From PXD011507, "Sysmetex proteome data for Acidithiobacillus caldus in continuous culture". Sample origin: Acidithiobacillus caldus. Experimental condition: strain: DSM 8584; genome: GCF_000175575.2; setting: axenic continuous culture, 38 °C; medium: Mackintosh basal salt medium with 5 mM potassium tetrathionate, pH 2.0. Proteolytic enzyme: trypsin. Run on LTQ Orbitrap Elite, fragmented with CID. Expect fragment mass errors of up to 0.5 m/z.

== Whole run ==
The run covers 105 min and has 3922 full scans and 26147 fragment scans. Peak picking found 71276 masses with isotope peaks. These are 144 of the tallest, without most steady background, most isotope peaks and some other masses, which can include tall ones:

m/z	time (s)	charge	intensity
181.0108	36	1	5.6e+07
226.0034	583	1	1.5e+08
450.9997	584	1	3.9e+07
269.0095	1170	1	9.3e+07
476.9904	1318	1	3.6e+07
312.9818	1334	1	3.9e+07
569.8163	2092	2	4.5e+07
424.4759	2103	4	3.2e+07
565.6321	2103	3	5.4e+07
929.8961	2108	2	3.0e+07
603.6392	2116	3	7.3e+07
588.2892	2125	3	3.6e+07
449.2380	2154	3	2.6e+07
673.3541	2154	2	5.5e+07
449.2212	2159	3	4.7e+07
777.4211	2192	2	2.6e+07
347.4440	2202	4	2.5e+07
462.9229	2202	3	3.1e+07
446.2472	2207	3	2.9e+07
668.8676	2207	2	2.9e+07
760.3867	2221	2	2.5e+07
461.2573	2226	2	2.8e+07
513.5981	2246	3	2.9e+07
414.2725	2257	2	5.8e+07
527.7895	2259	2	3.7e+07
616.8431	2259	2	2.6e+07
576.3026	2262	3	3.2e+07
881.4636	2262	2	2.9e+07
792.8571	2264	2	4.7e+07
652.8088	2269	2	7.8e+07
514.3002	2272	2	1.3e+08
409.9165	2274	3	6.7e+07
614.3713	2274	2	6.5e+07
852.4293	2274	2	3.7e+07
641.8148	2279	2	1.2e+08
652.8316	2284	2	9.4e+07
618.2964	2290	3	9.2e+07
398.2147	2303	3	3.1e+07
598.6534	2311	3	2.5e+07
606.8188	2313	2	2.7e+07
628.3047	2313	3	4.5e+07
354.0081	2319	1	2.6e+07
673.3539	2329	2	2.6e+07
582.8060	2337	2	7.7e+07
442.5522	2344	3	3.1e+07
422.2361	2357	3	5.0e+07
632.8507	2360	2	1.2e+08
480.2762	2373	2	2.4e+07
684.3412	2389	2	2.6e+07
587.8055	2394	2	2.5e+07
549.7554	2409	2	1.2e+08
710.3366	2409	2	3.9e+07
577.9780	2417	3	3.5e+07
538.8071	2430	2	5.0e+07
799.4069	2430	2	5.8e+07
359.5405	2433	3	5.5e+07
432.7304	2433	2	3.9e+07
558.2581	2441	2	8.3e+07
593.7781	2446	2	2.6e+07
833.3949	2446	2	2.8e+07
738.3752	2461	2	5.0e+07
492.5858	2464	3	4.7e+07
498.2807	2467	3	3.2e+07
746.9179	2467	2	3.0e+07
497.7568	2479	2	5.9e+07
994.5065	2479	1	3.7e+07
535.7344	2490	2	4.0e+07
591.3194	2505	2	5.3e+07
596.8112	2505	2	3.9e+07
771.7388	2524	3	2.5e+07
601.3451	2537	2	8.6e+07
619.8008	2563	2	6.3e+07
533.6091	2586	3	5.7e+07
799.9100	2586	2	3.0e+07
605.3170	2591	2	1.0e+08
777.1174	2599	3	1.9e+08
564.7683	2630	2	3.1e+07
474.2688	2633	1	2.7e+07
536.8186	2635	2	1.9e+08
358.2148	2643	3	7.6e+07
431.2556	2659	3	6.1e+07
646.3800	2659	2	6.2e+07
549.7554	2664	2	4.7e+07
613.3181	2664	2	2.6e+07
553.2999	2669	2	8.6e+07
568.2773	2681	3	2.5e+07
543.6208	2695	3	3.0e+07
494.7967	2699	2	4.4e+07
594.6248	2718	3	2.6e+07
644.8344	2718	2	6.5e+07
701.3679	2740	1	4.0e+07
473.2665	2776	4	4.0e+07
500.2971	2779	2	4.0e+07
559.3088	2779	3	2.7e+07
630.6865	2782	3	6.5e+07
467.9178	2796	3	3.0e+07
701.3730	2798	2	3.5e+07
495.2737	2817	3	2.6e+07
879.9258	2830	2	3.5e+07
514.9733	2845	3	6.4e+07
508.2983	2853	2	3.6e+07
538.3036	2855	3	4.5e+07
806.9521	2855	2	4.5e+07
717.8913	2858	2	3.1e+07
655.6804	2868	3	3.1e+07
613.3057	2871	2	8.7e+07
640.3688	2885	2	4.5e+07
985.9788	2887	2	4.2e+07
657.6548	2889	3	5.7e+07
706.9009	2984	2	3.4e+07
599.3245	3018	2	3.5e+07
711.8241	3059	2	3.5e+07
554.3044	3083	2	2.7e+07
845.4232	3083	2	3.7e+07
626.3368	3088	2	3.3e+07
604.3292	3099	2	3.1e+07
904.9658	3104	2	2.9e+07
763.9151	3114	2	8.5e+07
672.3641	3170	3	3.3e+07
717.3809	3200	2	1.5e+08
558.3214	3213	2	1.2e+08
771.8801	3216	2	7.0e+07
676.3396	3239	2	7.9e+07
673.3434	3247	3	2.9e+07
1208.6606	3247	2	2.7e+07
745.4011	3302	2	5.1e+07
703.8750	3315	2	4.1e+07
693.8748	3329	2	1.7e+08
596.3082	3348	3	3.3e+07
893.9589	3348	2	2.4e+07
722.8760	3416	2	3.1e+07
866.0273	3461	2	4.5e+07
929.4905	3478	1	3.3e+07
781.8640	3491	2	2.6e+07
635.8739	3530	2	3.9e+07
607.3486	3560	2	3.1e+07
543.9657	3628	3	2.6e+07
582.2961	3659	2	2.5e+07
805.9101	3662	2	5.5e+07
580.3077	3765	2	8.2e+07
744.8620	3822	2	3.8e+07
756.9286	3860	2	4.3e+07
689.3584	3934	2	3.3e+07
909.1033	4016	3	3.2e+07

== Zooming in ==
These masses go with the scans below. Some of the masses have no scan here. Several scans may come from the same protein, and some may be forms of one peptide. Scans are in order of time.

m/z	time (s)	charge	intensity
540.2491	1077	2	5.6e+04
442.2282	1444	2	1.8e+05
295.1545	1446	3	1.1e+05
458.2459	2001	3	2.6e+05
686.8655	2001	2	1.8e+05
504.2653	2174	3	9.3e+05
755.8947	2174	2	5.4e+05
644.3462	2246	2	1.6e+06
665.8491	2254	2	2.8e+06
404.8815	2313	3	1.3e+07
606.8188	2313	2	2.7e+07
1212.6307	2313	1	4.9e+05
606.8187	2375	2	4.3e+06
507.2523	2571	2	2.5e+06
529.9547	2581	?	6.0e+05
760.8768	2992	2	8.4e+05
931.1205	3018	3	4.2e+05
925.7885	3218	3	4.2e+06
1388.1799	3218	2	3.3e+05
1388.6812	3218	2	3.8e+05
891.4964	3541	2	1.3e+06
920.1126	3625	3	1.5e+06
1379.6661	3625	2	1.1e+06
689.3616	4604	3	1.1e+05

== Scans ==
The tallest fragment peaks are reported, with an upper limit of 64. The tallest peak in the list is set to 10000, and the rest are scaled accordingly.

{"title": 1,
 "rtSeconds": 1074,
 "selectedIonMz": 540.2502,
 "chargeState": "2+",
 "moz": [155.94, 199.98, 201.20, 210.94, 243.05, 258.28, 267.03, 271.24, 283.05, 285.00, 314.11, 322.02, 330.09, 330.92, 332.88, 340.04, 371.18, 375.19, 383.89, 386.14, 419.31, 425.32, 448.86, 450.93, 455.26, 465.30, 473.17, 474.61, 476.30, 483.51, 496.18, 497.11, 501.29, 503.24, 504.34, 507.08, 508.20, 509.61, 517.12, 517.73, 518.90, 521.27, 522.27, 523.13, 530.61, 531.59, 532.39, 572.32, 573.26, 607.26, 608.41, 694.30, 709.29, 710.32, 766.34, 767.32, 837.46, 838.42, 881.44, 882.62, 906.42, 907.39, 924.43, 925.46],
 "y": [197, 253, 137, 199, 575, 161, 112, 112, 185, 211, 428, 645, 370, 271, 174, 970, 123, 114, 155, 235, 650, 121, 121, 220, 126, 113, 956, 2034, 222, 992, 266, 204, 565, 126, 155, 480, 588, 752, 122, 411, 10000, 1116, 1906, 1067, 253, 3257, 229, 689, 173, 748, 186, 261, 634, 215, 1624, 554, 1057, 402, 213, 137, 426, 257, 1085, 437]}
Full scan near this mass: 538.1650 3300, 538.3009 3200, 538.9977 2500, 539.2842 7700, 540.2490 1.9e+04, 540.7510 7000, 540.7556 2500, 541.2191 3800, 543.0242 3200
Explained peaks: [(243.05, "b2"), (285.00, "y2"), (314.11, "b3"), (386.14, "y3"), (419.31, "y8++"), (473.17, "y4"), (483.51, "y9++"), (508.20, "b5"), (531.59, "precursor-H2O++"), (572.32, "y5"), (573.26, "y5 isotope"), (607.26, "b6"), (608.41, "b6 isotope"), (694.30, "b7"), (709.29, "y6"), (710.32, "y6 isotope"), (766.34, "y7"), (837.46, "y8"), (838.42, "y8 isotope"), (906.42, "b9-H2O"), (924.43, "b9"), (925.46, "b9 isotope")]
Leading candidate: [+43.0058]-AQAGHVSTEH
Confidence: strong
Protein: Lipopolysaccharide assembly protein A domain-containing protein (BAE27_10065, A0A1E7YLX9)

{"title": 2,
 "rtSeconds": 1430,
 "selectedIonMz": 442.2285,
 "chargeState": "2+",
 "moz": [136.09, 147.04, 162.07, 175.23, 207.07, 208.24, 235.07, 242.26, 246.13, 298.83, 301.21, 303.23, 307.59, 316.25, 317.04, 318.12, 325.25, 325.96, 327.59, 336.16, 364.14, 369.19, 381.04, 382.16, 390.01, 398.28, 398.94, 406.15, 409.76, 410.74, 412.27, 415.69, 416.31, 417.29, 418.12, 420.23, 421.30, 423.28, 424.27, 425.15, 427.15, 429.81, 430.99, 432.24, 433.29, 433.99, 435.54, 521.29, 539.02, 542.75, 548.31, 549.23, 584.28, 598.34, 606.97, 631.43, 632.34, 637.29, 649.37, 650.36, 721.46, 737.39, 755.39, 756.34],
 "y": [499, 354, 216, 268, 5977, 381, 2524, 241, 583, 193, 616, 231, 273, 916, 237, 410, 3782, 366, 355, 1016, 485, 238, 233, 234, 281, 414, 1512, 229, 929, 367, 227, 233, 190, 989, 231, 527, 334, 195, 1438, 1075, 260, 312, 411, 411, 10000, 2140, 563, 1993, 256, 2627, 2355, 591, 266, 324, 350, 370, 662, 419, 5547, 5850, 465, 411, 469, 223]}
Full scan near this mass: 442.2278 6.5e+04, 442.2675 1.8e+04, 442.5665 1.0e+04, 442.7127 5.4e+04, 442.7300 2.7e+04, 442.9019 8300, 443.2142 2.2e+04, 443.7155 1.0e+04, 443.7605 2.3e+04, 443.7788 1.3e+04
Explained peaks: [(147.04, "y1"), (207.07, "a2"), (235.07, "b2"), (303.23, "y2"), (316.25, "y5-H2O++"), (318.12, "b3-H2O"), (325.25, "y5++"), (336.16, "b3"), (398.94, "y6++"), (417.29, "y3"), (418.12, "y3 isotope"), (433.29, "precursor-H2O++"), (433.99, "precursor-NH3++"), (548.31, "y4"), (549.23, "y4 isotope"), (631.43, "y5-H2O"), (632.34, "y5-NH3"), (649.37, "y5"), (737.39, "b6")]
Leading candidate: SFTMNRK
Confidence: strong
Protein: Heterodisulfide reductase subunit B (BAE27_00995, A0A1E7YR02)

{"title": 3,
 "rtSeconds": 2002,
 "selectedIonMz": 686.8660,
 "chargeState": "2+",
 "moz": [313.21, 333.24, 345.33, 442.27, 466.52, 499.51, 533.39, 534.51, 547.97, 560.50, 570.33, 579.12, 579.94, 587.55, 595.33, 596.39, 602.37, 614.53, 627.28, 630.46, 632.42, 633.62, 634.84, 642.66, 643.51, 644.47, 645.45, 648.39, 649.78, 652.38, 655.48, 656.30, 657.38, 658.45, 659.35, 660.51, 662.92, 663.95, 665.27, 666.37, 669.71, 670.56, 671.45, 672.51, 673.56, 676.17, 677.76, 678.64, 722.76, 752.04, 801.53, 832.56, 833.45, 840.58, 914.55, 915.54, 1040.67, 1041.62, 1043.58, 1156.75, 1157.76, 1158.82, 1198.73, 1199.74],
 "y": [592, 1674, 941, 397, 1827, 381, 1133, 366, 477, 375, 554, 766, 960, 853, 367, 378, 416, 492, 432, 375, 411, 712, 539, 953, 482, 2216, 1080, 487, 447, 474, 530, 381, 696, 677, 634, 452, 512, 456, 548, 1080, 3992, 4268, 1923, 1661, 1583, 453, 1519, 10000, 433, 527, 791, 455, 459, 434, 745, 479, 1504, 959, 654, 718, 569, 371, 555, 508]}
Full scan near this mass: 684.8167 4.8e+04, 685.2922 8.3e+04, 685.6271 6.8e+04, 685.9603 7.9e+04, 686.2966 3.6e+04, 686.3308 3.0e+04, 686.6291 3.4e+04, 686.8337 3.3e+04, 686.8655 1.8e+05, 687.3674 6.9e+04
Explained peaks: [(313.21, "b3"), (333.24, "y3"), (345.33, "y6++"), (442.27, "b4"), (466.52, "y8++"), (533.39, "y5"), (534.51, "y5 isotope"), (587.55, "y10++"), (642.66, "y11-H2O++"), (666.37, "b6-H2O"), (677.76, "precursor-H2O++"), (801.53, "y7-NH3"), (840.58, "b7"), (914.55, "y8-NH3"), (915.54, "y8-NH3 isotope"), (1040.67, "b9"), (1041.62, "b9 isotope"), (1043.58, "y9-NH3"), (1156.75, "y10-NH3"), (1157.76, "y10-NH3 isotope"), (1198.73, "b11"), (1199.74, "b11 isotope")]
Leading candidate: AQLEIERAESAR
Confidence: very strong
Protein: Lipopolysaccharide assembly protein A domain-containing protein (BAE27_10065, A0A1E7YLX9)

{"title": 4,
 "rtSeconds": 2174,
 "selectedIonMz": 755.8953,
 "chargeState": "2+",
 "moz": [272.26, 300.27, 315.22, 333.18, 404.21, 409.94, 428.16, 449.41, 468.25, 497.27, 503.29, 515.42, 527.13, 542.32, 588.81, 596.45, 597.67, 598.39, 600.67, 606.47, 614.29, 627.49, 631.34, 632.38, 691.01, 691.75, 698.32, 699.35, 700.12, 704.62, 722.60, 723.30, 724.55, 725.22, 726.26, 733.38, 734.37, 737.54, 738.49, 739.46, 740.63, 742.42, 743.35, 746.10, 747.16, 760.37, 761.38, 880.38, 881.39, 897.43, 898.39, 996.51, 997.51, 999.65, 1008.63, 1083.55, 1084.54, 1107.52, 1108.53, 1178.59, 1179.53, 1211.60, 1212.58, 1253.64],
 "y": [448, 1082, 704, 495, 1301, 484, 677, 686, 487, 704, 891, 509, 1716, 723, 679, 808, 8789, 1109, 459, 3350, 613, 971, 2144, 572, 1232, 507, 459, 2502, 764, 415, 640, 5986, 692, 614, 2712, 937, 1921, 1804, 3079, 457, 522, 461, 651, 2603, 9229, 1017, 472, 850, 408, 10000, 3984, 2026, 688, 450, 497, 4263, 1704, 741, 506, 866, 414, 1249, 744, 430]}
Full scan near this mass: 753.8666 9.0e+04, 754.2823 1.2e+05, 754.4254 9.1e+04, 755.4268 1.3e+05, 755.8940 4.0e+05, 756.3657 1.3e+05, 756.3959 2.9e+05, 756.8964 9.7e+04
Explained peaks: [(272.26, "a2"), (300.27, "b2"), (315.22, "y3-H2O"), (333.18, "y3"), (404.21, "y4"), (428.16, "b3"), (449.41, "y8++"), (497.27, "b4-H2O"), (503.29, "y5"), (542.32, "y10++"), (596.45, "b5-H2O"), (606.47, "y11++"), (631.34, "y6"), (632.38, "y6 isotope"), (699.35, "y12++"), (733.38, "b6-H2O"), (734.37, "b6-NH3"), (742.42, "y7-H2O"), (743.35, "y7-NH3"), (747.16, "precursor-H2O++"), (760.37, "y7"), (761.38, "y7 isotope"), (880.38, "b7"), (881.39, "b7 isotope"), (897.43, "y8"), (898.39, "y8 isotope"), (996.51, "y9"), (997.51, "y9 isotope"), (1008.63, "b8"), (1083.55, "y10"), (1084.54, "y10 isotope"), (1107.52, "b9"), (1108.53, "b9 isotope"), (1178.59, "b10"), (1179.53, "b10 isotope"), (1211.60, "y11"), (1212.58, "y11 isotope")]
Leading candidate: LWQSVHEQVASAR
Confidence: very strong
Protein: Ribonuclease G (BAE27_07250, A0A1E7YS39)

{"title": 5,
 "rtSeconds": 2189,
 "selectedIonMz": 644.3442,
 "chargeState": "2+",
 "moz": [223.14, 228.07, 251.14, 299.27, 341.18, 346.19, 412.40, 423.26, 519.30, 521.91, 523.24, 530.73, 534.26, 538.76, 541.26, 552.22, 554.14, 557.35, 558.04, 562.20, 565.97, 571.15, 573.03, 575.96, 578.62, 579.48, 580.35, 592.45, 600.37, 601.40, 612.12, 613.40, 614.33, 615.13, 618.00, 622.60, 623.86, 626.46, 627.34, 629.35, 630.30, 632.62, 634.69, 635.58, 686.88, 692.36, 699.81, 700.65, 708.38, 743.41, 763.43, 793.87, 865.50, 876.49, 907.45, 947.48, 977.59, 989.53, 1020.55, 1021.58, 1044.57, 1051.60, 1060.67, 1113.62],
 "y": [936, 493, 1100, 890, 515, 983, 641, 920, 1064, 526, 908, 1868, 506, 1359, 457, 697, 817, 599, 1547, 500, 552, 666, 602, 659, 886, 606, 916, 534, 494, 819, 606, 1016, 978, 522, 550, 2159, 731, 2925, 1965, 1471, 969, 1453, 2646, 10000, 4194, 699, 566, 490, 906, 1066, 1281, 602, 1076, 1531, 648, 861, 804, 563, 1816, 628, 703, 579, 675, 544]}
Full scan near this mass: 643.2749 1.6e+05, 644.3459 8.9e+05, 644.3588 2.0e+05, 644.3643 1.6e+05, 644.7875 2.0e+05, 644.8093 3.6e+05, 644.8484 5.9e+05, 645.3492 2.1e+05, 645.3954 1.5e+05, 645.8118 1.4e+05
Explained peaks: [(223.14, "a2"), (251.14, "b2"), (346.19, "b3-H2O"), (423.26, "y3"), (519.30, "y8++"), (534.26, "y4-H2O"), (552.22, "y4"), (562.20, "b5-H2O"), (575.96, "y9++"), (580.35, "b5"), (635.58, "precursor-H2O++"), (708.38, "y5"), (865.50, "b7"), (907.45, "y7-NH3"), (1020.55, "y8-NH3"), (1021.58, "y8-NH3 isotope"), (1113.62, "b9")]
Leading candidate: HIISEREFTR
Confidence: very strong
Protein: Heterodisulfide reductase subunit B (BAE27_00995, A0A1E7YR02)

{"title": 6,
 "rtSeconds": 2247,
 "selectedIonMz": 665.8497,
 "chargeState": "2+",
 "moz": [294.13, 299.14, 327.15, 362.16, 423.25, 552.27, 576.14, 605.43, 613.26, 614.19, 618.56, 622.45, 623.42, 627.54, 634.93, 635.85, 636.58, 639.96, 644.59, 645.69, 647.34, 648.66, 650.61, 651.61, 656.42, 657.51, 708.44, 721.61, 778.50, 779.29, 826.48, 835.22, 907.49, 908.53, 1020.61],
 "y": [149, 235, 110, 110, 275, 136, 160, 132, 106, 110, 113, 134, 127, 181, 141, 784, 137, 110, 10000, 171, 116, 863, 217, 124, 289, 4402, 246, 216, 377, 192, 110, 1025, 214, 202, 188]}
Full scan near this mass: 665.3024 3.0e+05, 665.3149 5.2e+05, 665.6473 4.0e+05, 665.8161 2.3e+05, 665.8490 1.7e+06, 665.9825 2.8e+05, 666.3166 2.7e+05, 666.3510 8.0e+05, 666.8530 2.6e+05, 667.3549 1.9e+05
Relative to scan 5, the neutral mass is about 43.01 Da heavier. Shared peaks include that scan's y3, y4 and y5.
Explained peaks: [(423.25, "y3"), (552.27, "y4"), (708.44, "y5"), (907.49, "y7-NH3")]
Leading candidate: [+43.0058]-HIISEREFTR
Confidence: moderate
Protein: Heterodisulfide reductase subunit B (BAE27_00995, A0A1E7YR02), if the peptide is right

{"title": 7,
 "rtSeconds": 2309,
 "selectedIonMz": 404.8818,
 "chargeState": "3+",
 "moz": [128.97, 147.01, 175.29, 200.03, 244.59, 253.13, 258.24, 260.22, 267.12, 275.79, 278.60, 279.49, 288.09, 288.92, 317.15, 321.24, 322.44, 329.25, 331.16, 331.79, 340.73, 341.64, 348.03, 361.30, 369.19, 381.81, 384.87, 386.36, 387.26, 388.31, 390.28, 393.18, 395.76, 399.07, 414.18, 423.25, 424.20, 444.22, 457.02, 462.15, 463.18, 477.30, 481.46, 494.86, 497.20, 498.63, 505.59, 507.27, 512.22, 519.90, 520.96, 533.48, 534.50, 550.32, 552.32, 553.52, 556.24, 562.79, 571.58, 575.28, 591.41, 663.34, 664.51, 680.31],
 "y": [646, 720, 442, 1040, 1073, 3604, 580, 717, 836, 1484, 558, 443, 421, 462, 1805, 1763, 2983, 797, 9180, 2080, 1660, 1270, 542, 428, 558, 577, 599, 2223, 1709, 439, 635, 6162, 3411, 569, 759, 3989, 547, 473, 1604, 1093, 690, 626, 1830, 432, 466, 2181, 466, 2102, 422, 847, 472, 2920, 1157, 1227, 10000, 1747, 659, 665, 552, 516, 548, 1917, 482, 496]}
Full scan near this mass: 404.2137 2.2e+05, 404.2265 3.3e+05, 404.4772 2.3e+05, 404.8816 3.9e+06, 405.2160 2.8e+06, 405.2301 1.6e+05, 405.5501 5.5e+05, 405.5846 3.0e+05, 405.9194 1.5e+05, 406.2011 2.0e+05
Explained peaks: [(200.03, "b2"), (253.13, "b3-H2O"), (260.22, "y2"), (267.12, "b5++"), (322.44, "b6-H2O++"), (331.16, "b6++"), (340.73, "y5++"), (386.36, "b4"), (395.76, "b7++"), (423.25, "y3"), (424.20, "y3 isotope"), (477.30, "b8++"), (507.27, "y8++"), (533.48, "b5"), (534.50, "b5 isotope"), (552.32, "y4"), (553.52, "y4 isotope"), (571.58, "y9++"), (680.31, "y5")]
Leading candidate: AKADFQEYLK
Confidence: very strong
Protein: Heterodisulfide reductase subunit B (BAE27_00995, A0A1E7YR02)

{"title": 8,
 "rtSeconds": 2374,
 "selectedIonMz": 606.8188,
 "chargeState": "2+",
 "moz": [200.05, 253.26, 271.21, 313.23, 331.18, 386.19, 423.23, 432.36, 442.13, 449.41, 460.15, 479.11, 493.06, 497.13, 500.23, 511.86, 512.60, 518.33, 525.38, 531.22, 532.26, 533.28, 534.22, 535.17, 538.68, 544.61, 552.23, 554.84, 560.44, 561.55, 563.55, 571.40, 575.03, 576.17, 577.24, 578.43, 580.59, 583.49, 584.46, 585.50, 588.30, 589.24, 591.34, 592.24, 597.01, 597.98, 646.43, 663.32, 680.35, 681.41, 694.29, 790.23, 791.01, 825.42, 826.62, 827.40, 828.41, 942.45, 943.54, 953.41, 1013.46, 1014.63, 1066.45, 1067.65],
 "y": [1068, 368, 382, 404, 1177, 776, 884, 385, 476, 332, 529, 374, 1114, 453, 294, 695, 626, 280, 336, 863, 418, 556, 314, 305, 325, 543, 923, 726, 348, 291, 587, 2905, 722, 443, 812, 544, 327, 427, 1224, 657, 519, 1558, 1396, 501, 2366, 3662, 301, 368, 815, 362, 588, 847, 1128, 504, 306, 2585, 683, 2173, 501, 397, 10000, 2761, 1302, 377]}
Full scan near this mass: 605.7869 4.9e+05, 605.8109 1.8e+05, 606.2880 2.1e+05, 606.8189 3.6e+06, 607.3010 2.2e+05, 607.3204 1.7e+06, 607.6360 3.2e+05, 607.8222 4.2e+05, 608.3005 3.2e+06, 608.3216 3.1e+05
Same neutral mass as scan 7, in a different charge state. Shared peaks include that scan's b2, b4, b5, b6++, y3, y4, y5 and y9++.
Explained peaks: [(200.05, "b2"), (253.26, "b3-H2O"), (271.21, "b3"), (331.18, "b6++"), (386.19, "b4"), (423.23, "y3"), (533.28, "b5"), (552.23, "y4"), (571.40, "y9++"), (597.98, "precursor-H2O++"), (663.32, "y5-NH3"), (680.35, "y5"), (681.41, "y5 isotope"), (790.23, "b7"), (827.40, "y6"), (828.41, "y6 isotope"), (942.45, "y7"), (943.54, "y7 isotope"), (953.41, "b8"), (1013.46, "y8"), (1014.63, "y8 isotope"), (1066.45, "b9"), (1067.65, "b9 isotope")]
Leading candidate: AKADFQEYLK
Confidence: very strong
Protein: Heterodisulfide reductase subunit B (BAE27_00995, A0A1E7YR02)

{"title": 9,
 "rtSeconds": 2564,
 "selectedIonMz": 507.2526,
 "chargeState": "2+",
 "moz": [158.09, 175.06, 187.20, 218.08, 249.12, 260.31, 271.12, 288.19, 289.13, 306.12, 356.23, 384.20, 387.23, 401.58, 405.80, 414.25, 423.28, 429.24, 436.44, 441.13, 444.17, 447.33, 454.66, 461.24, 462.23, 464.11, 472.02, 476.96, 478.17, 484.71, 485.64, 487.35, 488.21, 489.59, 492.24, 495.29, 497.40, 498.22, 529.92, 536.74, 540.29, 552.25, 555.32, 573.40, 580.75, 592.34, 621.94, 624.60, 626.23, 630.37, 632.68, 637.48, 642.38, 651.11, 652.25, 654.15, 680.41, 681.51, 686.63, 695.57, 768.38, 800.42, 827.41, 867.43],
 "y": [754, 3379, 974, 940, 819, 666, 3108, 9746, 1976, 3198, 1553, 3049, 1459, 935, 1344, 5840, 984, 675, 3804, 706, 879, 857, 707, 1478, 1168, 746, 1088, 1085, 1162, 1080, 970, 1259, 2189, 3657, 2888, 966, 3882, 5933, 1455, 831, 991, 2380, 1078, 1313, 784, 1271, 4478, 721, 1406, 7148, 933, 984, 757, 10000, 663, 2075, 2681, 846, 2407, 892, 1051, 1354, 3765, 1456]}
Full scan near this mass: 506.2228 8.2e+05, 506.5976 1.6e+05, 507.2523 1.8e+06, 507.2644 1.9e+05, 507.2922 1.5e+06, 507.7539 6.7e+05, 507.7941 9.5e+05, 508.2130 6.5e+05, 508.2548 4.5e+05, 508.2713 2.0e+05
Relative to scan 8, this peptide measures about 199.13 Da lighter. The peaks in common include that scan's y3, y4, y5 and y6. Moved by the same mass, divided by the ion's charge: that scan's b4 to 187.20 (b2 here), b9 to 867.43 (b7 here), y9++ to 472.02 (y7++ here).
Explained peaks: [(187.20, "b2"), (260.31, "y2"), (306.12, "a3"), (414.25, "y6++"), (423.28, "y3"), (444.17, "b4-H2O"), (472.02, "y7++"), (498.22, "precursor-H2O++"), (552.25, "y4"), (680.41, "y5"), (681.51, "y5 isotope"), (827.41, "y6"), (867.43, "b7")]
Leading candidate: ADFQEYLK
Confidence: very strong
Protein: Heterodisulfide reductase subunit B (BAE27_00995, A0A1E7YR02)

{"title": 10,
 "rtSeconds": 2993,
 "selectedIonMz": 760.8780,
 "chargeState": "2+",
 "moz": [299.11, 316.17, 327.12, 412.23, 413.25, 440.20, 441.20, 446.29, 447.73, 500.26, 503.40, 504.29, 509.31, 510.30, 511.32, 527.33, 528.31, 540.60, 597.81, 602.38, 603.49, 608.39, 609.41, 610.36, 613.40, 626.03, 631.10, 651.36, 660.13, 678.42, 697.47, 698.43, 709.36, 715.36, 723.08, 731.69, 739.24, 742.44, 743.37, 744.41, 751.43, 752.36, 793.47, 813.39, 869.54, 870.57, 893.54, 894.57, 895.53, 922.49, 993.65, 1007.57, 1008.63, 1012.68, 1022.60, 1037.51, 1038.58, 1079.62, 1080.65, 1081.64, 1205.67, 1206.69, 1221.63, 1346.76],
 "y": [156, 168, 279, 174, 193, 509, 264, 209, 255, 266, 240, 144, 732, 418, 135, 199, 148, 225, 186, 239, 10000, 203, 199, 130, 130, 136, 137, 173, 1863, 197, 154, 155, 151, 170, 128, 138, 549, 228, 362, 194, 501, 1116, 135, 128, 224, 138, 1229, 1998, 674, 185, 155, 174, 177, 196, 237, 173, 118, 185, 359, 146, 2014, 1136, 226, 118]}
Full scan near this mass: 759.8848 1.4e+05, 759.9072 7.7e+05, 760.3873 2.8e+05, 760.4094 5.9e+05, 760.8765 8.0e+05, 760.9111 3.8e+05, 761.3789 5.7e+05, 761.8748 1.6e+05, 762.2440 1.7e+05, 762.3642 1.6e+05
Explained peaks: [(603.49, "y11++ or y5-H2O"), (660.13, "y12++"), (1205.67, "y11"), (1206.69, "y11 isotope")]
Leading candidate: AMIPADEDGGYIIR
Confidence: very strong
Protein: Ribonuclease G (BAE27_07250, A0A1E7YS39)

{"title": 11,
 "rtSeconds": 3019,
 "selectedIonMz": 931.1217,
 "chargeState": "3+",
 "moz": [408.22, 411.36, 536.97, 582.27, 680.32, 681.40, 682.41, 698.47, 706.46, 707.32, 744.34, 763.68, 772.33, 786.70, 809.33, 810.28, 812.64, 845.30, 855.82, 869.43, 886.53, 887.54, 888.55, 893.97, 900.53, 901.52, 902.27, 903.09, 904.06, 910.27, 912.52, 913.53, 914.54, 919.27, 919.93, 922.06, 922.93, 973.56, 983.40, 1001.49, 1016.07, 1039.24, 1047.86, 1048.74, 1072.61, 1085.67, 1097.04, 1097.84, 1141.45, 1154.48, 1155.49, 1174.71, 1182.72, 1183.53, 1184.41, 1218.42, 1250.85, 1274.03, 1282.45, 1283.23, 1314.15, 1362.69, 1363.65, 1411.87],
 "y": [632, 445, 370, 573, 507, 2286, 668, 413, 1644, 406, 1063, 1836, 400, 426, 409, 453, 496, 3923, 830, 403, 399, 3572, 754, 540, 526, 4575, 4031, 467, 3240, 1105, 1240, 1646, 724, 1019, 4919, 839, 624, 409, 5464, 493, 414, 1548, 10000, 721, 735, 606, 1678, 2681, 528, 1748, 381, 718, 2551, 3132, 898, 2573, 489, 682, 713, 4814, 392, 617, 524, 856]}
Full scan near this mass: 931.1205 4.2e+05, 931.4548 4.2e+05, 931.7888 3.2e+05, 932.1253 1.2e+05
Explained peaks: [(408.22, "y3"), (536.97, "y9++"), (582.27, "b6-NH3"), (680.32, "b7-H2O"), (681.40, "b7-NH3"), (682.41, "b7-NH3 isotope"), (698.47, "b7"), (706.46, "y12++"), (763.68, "y13++"), (809.33, "b8-H2O"), (810.28, "b8-NH3"), (845.30, "y14++"), (855.82, "y22+++"), (900.53, "y7"), (901.52, "y15++"), (983.40, "y16++"), (1001.49, "y8"), (1047.86, "y17++"), (1072.61, "y9"), (1097.04, "y18++"), (1154.48, "y19++"), (1182.72, "y20++"), (1183.53, "b21-H2O++"), (1218.42, "y21++"), (1362.69, "b12-H2O"), (1411.87, "y12")]
Leading candidate: QVEAGNVEYLYNPELATNQHINM[+15.9949]K
Confidence: very strong
Protein: Heterodisulfide reductase subunit B (BAE27_00995, A0A1E7YR02)

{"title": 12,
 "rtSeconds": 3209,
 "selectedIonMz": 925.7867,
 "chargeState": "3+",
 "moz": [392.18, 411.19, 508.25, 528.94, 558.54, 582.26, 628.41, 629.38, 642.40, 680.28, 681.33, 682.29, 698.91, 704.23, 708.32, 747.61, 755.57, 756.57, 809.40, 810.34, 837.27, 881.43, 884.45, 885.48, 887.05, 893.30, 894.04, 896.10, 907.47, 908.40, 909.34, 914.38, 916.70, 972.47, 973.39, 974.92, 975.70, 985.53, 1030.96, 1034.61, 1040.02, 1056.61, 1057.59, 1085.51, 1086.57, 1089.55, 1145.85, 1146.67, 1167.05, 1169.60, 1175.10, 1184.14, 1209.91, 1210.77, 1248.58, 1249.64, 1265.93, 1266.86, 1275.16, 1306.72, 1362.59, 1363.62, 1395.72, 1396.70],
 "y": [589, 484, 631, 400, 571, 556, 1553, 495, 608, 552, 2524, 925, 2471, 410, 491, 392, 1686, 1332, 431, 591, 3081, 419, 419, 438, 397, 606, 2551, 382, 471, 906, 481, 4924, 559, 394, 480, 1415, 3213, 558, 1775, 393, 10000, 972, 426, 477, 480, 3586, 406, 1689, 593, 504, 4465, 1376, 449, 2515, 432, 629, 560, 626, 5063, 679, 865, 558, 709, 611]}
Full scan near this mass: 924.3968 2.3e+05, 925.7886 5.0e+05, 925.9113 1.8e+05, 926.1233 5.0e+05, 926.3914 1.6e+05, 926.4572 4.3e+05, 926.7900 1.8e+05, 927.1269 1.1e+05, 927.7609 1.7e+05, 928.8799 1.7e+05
Compared with scan 11, this peptide measures about 16.01 Da lighter. Moved by the same mass, divided by the ion's charge: that scan's y3 to 392.18, y7 to 884.45, y8 to 985.53, y9 to 1056.61, y9++ to 528.94.
Explained peaks: [(392.18, "y3"), (411.19, "b4-NH3"), (528.94, "y9++"), (582.26, "b6-NH3"), (642.40, "y5"), (680.28, "b7-H2O"), (681.33, "b7-NH3"), (682.29, "b7-NH3 isotope"), (755.57, "y13++"), (809.40, "b8-H2O"), (810.34, "b8-NH3"), (837.27, "y14++"), (884.45, "y7"), (896.10, "b16++"), (972.47, "b9-H2O"), (973.39, "b9-NH3"), (974.92, "y16++"), (985.53, "y8"), (1030.96, "y17-NH3++ or y17-H2O++"), (1056.61, "y9"), (1057.59, "y9 isotope"), (1085.51, "b10-H2O"), (1086.57, "b10-NH3"), (1169.60, "y10"), (1248.58, "b11-H2O"), (1362.59, "b12-H2O"), (1395.72, "y12"), (1396.70, "y12 isotope")]
Leading candidate: QVEAGNVEYLYNPELATNQHINMK
Confidence: very strong
Protein: Heterodisulfide reductase subunit B (BAE27_00995, A0A1E7YR02)

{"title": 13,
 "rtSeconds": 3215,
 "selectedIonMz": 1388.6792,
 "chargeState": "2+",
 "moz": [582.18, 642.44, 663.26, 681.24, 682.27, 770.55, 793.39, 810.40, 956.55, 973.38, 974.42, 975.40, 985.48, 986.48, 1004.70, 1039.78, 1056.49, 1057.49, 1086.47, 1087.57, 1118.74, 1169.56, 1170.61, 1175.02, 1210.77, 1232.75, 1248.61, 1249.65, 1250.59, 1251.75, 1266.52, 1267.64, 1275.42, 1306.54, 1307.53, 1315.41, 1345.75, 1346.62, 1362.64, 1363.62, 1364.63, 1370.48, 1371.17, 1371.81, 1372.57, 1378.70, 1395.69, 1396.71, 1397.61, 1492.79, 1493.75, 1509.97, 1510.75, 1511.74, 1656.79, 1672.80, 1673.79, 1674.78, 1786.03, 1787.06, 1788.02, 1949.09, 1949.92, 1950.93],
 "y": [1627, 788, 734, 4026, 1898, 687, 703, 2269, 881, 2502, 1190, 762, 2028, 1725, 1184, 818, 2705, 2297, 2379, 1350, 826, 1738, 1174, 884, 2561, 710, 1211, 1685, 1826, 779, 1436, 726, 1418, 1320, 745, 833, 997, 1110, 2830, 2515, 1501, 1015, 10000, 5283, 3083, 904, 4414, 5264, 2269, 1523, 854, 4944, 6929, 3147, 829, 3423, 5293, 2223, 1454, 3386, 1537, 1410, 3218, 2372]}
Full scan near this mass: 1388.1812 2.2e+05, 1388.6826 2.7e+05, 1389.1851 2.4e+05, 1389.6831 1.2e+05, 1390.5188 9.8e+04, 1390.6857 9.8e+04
Explained peaks: [(582.18, "b6-NH3"), (642.44, "y5"), (681.24, "b7-NH3"), (682.27, "b7-NH3 isotope"), (770.55, "y6"), (810.40, "b8-NH3"), (973.38, "b9-NH3"), (974.42, "b9-NH3 isotope"), (986.48, "y8"), (1057.49, "y9"), (1086.47, "b10-NH3"), (1087.57, "b10-NH3 isotope"), (1170.61, "y10"), (1175.02, "y20++"), (1210.77, "y21++"), (1248.61, "b11-H2O"), (1249.65, "b11-NH3"), (1266.52, "b11"), (1267.64, "b11 isotope"), (1275.42, "y22++"), (1362.64, "b12-H2O"), (1378.70, "y12-H2O"), (1396.71, "y12"), (1397.61, "y12 isotope"), (1492.79, "y13-H2O"), (1510.75, "y13"), (1511.74, "y13 isotope"), (1656.79, "y14-NH3"), (1673.79, "y14"), (1674.78, "y14 isotope"), (1787.06, "y15"), (1788.02, "y15 isotope"), (1949.92, "y16"), (1950.93, "y16 isotope")]
Leading candidate: QVEAGNVEYLYNPELATN[+0.9840]QHINMK
Confidence: very weak
Other possibilities: QVEAGN[+0.9840]VEYLYNPELATNQHINMK [very weak]; QVEAGNVEYLYN[+0.9840]PELATNQHINMK [very weak]
Protein: Heterodisulfide reductase subunit B (BAE27_00995, A0A1E7YR02)

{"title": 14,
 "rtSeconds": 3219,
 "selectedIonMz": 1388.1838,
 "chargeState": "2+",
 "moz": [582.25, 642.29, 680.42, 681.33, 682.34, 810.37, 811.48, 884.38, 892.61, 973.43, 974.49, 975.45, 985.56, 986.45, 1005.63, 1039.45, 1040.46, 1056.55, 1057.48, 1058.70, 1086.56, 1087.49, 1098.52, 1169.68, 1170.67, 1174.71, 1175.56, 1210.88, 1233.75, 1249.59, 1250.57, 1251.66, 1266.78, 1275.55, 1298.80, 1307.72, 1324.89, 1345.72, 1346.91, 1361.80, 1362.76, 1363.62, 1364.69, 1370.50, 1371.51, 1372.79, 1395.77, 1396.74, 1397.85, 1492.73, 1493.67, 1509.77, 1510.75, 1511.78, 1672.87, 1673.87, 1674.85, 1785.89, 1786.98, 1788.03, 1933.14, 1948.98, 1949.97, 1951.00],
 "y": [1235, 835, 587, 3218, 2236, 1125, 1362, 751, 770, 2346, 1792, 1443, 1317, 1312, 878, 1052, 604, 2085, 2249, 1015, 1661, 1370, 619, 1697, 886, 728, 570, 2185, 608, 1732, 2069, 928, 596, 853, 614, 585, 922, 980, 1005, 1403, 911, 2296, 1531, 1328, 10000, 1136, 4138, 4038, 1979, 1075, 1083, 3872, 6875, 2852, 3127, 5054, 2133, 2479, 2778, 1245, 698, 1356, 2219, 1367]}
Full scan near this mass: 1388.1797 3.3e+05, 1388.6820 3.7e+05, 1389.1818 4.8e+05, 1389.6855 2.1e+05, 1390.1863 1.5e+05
Same neutral mass as scan 12, in a different charge state and at about the same time. Recurring here: scan 12's y5, y7, y8, y9, y10 and y12.
Explained peaks: [(582.25, "b6-NH3"), (642.29, "y5"), (680.42, "b7-H2O"), (681.33, "b7-NH3"), (810.37, "b8-NH3"), (884.38, "y7"), (973.43, "b9-NH3"), (974.49, "b9-NH3 isotope"), (985.56, "y8"), (1039.45, "y17++ or y9-NH3"), (1056.55, "y9"), (1086.56, "b10-NH3"), (1087.49, "b10-NH3 isotope"), (1169.68, "y10"), (1170.67, "y10 isotope"), (1174.71, "y20++"), (1249.59, "b11-NH3"), (1266.78, "b11"), (1298.80, "y11"), (1363.62, "b12-NH3"), (1364.69, "b12-NH3 isotope"), (1395.77, "y12"), (1396.74, "y12 isotope"), (1492.73, "y13-NH3"), (1493.67, "y13-NH3 isotope"), (1509.77, "y13"), (1672.87, "y14"), (1785.89, "y15"), (1786.98, "y15 isotope"), (1948.98, "y16")]
Leading candidate: QVEAGNVEYLYNPELATNQHINMK
Confidence: very strong
Protein: Heterodisulfide reductase subunit B (BAE27_00995, A0A1E7YR02)

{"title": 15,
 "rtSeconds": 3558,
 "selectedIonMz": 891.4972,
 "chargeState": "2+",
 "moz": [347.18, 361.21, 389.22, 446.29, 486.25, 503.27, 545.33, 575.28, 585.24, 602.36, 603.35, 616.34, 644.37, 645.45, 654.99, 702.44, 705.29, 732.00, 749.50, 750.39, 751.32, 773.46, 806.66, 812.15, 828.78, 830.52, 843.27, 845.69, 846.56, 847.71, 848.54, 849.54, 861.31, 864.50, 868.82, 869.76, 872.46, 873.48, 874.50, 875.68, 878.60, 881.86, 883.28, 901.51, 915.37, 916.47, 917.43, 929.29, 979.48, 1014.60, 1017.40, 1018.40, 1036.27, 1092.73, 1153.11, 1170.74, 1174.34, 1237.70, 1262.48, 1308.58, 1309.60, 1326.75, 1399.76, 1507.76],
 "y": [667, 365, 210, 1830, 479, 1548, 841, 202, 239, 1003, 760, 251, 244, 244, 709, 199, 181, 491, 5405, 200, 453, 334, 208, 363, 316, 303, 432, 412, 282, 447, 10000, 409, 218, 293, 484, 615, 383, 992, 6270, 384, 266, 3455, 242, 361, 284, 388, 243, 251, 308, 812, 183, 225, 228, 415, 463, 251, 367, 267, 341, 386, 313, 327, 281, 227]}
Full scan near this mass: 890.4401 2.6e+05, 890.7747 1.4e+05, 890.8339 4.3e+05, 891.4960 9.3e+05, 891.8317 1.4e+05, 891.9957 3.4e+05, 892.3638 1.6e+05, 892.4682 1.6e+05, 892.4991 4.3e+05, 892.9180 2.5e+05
Explained peaks: [(545.33, "y4"), (644.37, "y5"), (751.32, "b8-NH3"), (773.46, "y6"), (806.66, "y14++"), (864.50, "b9-NH3"), (901.51, "y7"), (1014.60, "y8"), (1170.74, "y10"), (1237.70, "b12"), (1399.76, "y12")]
Leading candidate: VALVDNGVLQEVQIER
Confidence: very strong
Protein: Ribonuclease G (BAE27_07250, A0A1E7YS39)

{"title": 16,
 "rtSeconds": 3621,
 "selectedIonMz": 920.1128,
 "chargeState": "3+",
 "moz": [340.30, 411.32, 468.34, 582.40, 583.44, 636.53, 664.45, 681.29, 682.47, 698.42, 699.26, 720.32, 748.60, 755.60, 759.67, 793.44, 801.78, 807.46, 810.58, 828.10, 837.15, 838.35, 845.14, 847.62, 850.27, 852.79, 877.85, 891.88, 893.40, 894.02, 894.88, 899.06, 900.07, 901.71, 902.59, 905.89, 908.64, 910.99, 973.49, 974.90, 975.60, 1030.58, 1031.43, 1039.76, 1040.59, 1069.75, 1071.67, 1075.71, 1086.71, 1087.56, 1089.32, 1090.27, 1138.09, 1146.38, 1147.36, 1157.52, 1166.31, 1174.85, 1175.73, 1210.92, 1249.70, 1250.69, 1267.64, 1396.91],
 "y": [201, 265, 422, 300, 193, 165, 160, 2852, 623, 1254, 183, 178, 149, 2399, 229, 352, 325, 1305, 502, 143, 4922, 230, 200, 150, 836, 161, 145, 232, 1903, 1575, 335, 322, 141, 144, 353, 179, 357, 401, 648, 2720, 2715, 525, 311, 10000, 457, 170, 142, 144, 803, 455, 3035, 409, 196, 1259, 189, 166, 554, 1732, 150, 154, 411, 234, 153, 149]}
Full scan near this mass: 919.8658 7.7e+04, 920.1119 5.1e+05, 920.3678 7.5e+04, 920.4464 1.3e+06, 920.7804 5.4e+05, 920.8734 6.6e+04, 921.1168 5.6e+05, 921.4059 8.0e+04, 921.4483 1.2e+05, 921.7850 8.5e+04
Compared with scan 12, the neutral mass is about 17.02 Da lighter. Recurring here: scan 12's y13++, y14++ and y16++.
Explained peaks: [(340.30, "b3"), (411.32, "b4"), (468.34, "b5"), (582.40, "b6"), (681.29, "b7"), (698.42, "y12++"), (755.60, "y13++"), (793.44, "b8-NH3"), (807.46, "y21+++"), (810.58, "b8"), (837.15, "y14++"), (850.27, "y22+++"), (893.40, "y15++"), (973.49, "b9"), (974.90, "y16++"), (1030.58, "y17-H2O++"), (1039.76, "y17++"), (1086.71, "b10"), (1087.56, "b10 isotope"), (1089.32, "y18++"), (1146.38, "y19++"), (1174.85, "y20++"), (1249.70, "b11"), (1250.69, "b11 isotope")]
Leading candidate: [-17.0265]-QVEAGNVEYLYNPELATNQHINMK
Confidence: strong
Protein: Heterodisulfide reductase subunit B (BAE27_00995, A0A1E7YR02)

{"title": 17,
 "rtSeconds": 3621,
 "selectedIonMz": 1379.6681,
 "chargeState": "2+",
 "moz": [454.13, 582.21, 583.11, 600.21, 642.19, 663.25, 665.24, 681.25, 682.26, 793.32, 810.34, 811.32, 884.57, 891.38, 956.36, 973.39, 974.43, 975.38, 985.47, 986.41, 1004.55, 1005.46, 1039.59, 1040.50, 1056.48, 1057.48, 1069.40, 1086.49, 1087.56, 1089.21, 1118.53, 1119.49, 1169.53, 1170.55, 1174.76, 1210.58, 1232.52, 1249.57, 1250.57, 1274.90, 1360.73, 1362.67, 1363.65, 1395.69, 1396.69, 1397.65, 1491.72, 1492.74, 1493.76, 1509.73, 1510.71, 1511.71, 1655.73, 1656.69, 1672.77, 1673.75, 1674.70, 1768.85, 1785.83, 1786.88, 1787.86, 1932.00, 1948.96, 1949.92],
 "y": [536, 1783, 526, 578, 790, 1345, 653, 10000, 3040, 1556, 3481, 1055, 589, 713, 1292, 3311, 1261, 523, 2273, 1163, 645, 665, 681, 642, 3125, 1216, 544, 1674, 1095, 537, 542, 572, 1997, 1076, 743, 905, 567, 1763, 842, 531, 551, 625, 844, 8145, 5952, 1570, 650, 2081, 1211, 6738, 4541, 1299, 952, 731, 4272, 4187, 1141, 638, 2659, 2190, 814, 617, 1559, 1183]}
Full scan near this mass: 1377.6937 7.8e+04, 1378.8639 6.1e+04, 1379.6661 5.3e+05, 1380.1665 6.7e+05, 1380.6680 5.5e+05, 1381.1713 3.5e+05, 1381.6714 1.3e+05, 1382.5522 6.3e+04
The same neutral mass as scan 16, at another charge and at about the same time. Shared peaks include that scan's b6, b7, b8, b9, b10, b11, y18++ and y20++.
Explained peaks: [(582.21, "b6"), (583.11, "b6 isotope"), (642.19, "y5"), (663.25, "b7-H2O"), (681.25, "b7"), (682.26, "b7 isotope"), (793.32, "b8-NH3"), (810.34, "b8"), (811.32, "b8 isotope"), (956.36, "b9-NH3"), (973.39, "b9"), (974.43, "b9 isotope"), (985.47, "y8"), (986.41, "y8 isotope"), (1056.48, "y9"), (1057.48, "y9 isotope"), (1069.40, "b10-NH3"), (1086.49, "b10"), (1087.56, "b10 isotope"), (1089.21, "y18++"), (1169.53, "y10"), (1170.55, "y10 isotope"), (1174.76, "y20++"), (1210.58, "y21++"), (1232.52, "b11-NH3"), (1249.57, "b11"), (1250.57, "b11 isotope"), (1363.65, "b12"), (1395.69, "y12"), (1396.69, "y12 isotope"), (1491.72, "y13-H2O"), (1492.74, "y13-NH3"), (1493.76, "y13-NH3 isotope"), (1509.73, "y13"), (1510.71, "y13 isotope"), (1655.73, "y14-NH3"), (1656.69, "y14-NH3 isotope"), (1672.77, "y14"), (1673.75, "y14 isotope"), (1768.85, "y15-NH3"), (1785.83, "y15"), (1786.88, "y15 isotope"), (1932.00, "y16-NH3"), (1948.96, "y16"), (1949.92, "y16 isotope")]
Leading candidate: [-17.0265]-QVEAGNVEYLYNPELATNQHINMK
Confidence: very strong
Protein: Heterodisulfide reductase subunit B (BAE27_00995, A0A1E7YR02)

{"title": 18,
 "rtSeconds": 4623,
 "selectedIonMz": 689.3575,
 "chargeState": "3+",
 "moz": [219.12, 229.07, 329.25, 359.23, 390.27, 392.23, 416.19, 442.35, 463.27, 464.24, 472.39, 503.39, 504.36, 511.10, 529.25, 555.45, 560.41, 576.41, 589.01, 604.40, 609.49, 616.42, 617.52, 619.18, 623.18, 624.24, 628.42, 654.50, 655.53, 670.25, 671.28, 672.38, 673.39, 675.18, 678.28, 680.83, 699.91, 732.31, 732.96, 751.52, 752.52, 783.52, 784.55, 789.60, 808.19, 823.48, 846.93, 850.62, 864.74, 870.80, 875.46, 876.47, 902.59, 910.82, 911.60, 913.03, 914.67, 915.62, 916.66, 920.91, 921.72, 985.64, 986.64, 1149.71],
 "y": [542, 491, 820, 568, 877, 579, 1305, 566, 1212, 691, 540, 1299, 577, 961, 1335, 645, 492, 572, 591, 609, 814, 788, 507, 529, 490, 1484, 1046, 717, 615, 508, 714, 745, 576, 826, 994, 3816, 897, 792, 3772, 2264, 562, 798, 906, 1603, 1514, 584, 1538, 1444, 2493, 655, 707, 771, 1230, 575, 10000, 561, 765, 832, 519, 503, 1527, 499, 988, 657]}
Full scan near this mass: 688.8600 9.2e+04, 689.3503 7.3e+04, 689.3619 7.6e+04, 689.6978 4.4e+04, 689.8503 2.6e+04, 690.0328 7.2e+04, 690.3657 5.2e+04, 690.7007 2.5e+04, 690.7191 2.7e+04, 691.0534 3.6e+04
Explained peaks: -
Leading candidate: no peptide assigned

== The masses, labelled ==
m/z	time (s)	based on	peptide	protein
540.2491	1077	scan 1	[+43.0058]-AQAGHVSTEH	Lipopolysaccharide assembly protein A domain-containing protein (A0A1E7YLX9)
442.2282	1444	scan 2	SFTMNRK	Heterodisulfide reductase subunit B (A0A1E7YR02)
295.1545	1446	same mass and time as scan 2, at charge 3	SFTMNRK	Heterodisulfide reductase subunit B (A0A1E7YR02)
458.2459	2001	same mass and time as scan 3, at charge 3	AQLEIERAESAR	Lipopolysaccharide assembly protein A domain-containing protein (A0A1E7YLX9)
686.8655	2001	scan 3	AQLEIERAESAR	Lipopolysaccharide assembly protein A domain-containing protein (A0A1E7YLX9)
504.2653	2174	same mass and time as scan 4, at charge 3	LWQSVHEQVASAR	Ribonuclease G (A0A1E7YS39)
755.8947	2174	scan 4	LWQSVHEQVASAR	Ribonuclease G (A0A1E7YS39)
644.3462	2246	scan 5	HIISEREFTR	Heterodisulfide reductase subunit B (A0A1E7YR02)
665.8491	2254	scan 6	[+43.0058]-HIISEREFTR (uncertain)	Heterodisulfide reductase subunit B (A0A1E7YR02), if the peptide is right
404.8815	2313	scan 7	AKADFQEYLK	Heterodisulfide reductase subunit B (A0A1E7YR02)
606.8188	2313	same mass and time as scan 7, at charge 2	AKADFQEYLK	Heterodisulfide reductase subunit B (A0A1E7YR02)
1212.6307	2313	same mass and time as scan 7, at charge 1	AKADFQEYLK	Heterodisulfide reductase subunit B (A0A1E7YR02)
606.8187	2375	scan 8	AKADFQEYLK	Heterodisulfide reductase subunit B (A0A1E7YR02)
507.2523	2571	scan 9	ADFQEYLK	Heterodisulfide reductase subunit B (A0A1E7YR02)
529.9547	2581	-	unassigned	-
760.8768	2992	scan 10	AMIPADEDGGYIIR	Ribonuclease G (A0A1E7YS39)
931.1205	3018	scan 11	QVEAGNVEYLYNPELATNQHINM[+15.9949]K	Heterodisulfide reductase subunit B (A0A1E7YR02)
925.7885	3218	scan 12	QVEAGNVEYLYNPELATNQHINMK	Heterodisulfide reductase subunit B (A0A1E7YR02)
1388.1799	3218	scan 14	QVEAGNVEYLYNPELATNQHINMK	Heterodisulfide reductase subunit B (A0A1E7YR02)
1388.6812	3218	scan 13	QVEAGNVEYLYNPELATN[+0.9840]QHINMK (uncertain)	Heterodisulfide reductase subunit B (A0A1E7YR02)
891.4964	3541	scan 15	VALVDNGVLQEVQIER	Ribonuclease G (A0A1E7YS39)
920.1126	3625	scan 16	[-17.0265]-QVEAGNVEYLYNPELATNQHINMK	Heterodisulfide reductase subunit B (A0A1E7YR02)
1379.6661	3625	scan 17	[-17.0265]-QVEAGNVEYLYNPELATNQHINMK	Heterodisulfide reductase subunit B (A0A1E7YR02)
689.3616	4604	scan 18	unassigned	-

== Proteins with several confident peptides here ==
- Scans 1 and 3: 2 peptides of Lipopolysaccharide assembly protein A domain-containing protein (BAE27_10065, A0A1E7YLX9). These scans cover residues 89-110 of its 110 residues.
- Scans 2, 5, 7, 8, 9, 11, 12, 13, 14, 16 and 17: 5 peptides of Heterodisulfide reductase subunit B (BAE27_00995, A0A1E7YR02). These scans cover residues 314-330 and 414-447 of its 450 residues. Scan 6 may belong here too.
- Scans 4, 10 and 15: 3 peptides of Ribonuclease G (BAE27_07250, A0A1E7YS39). These scans cover residues 16-31, 165-178 and 199-211 of its 496 residues.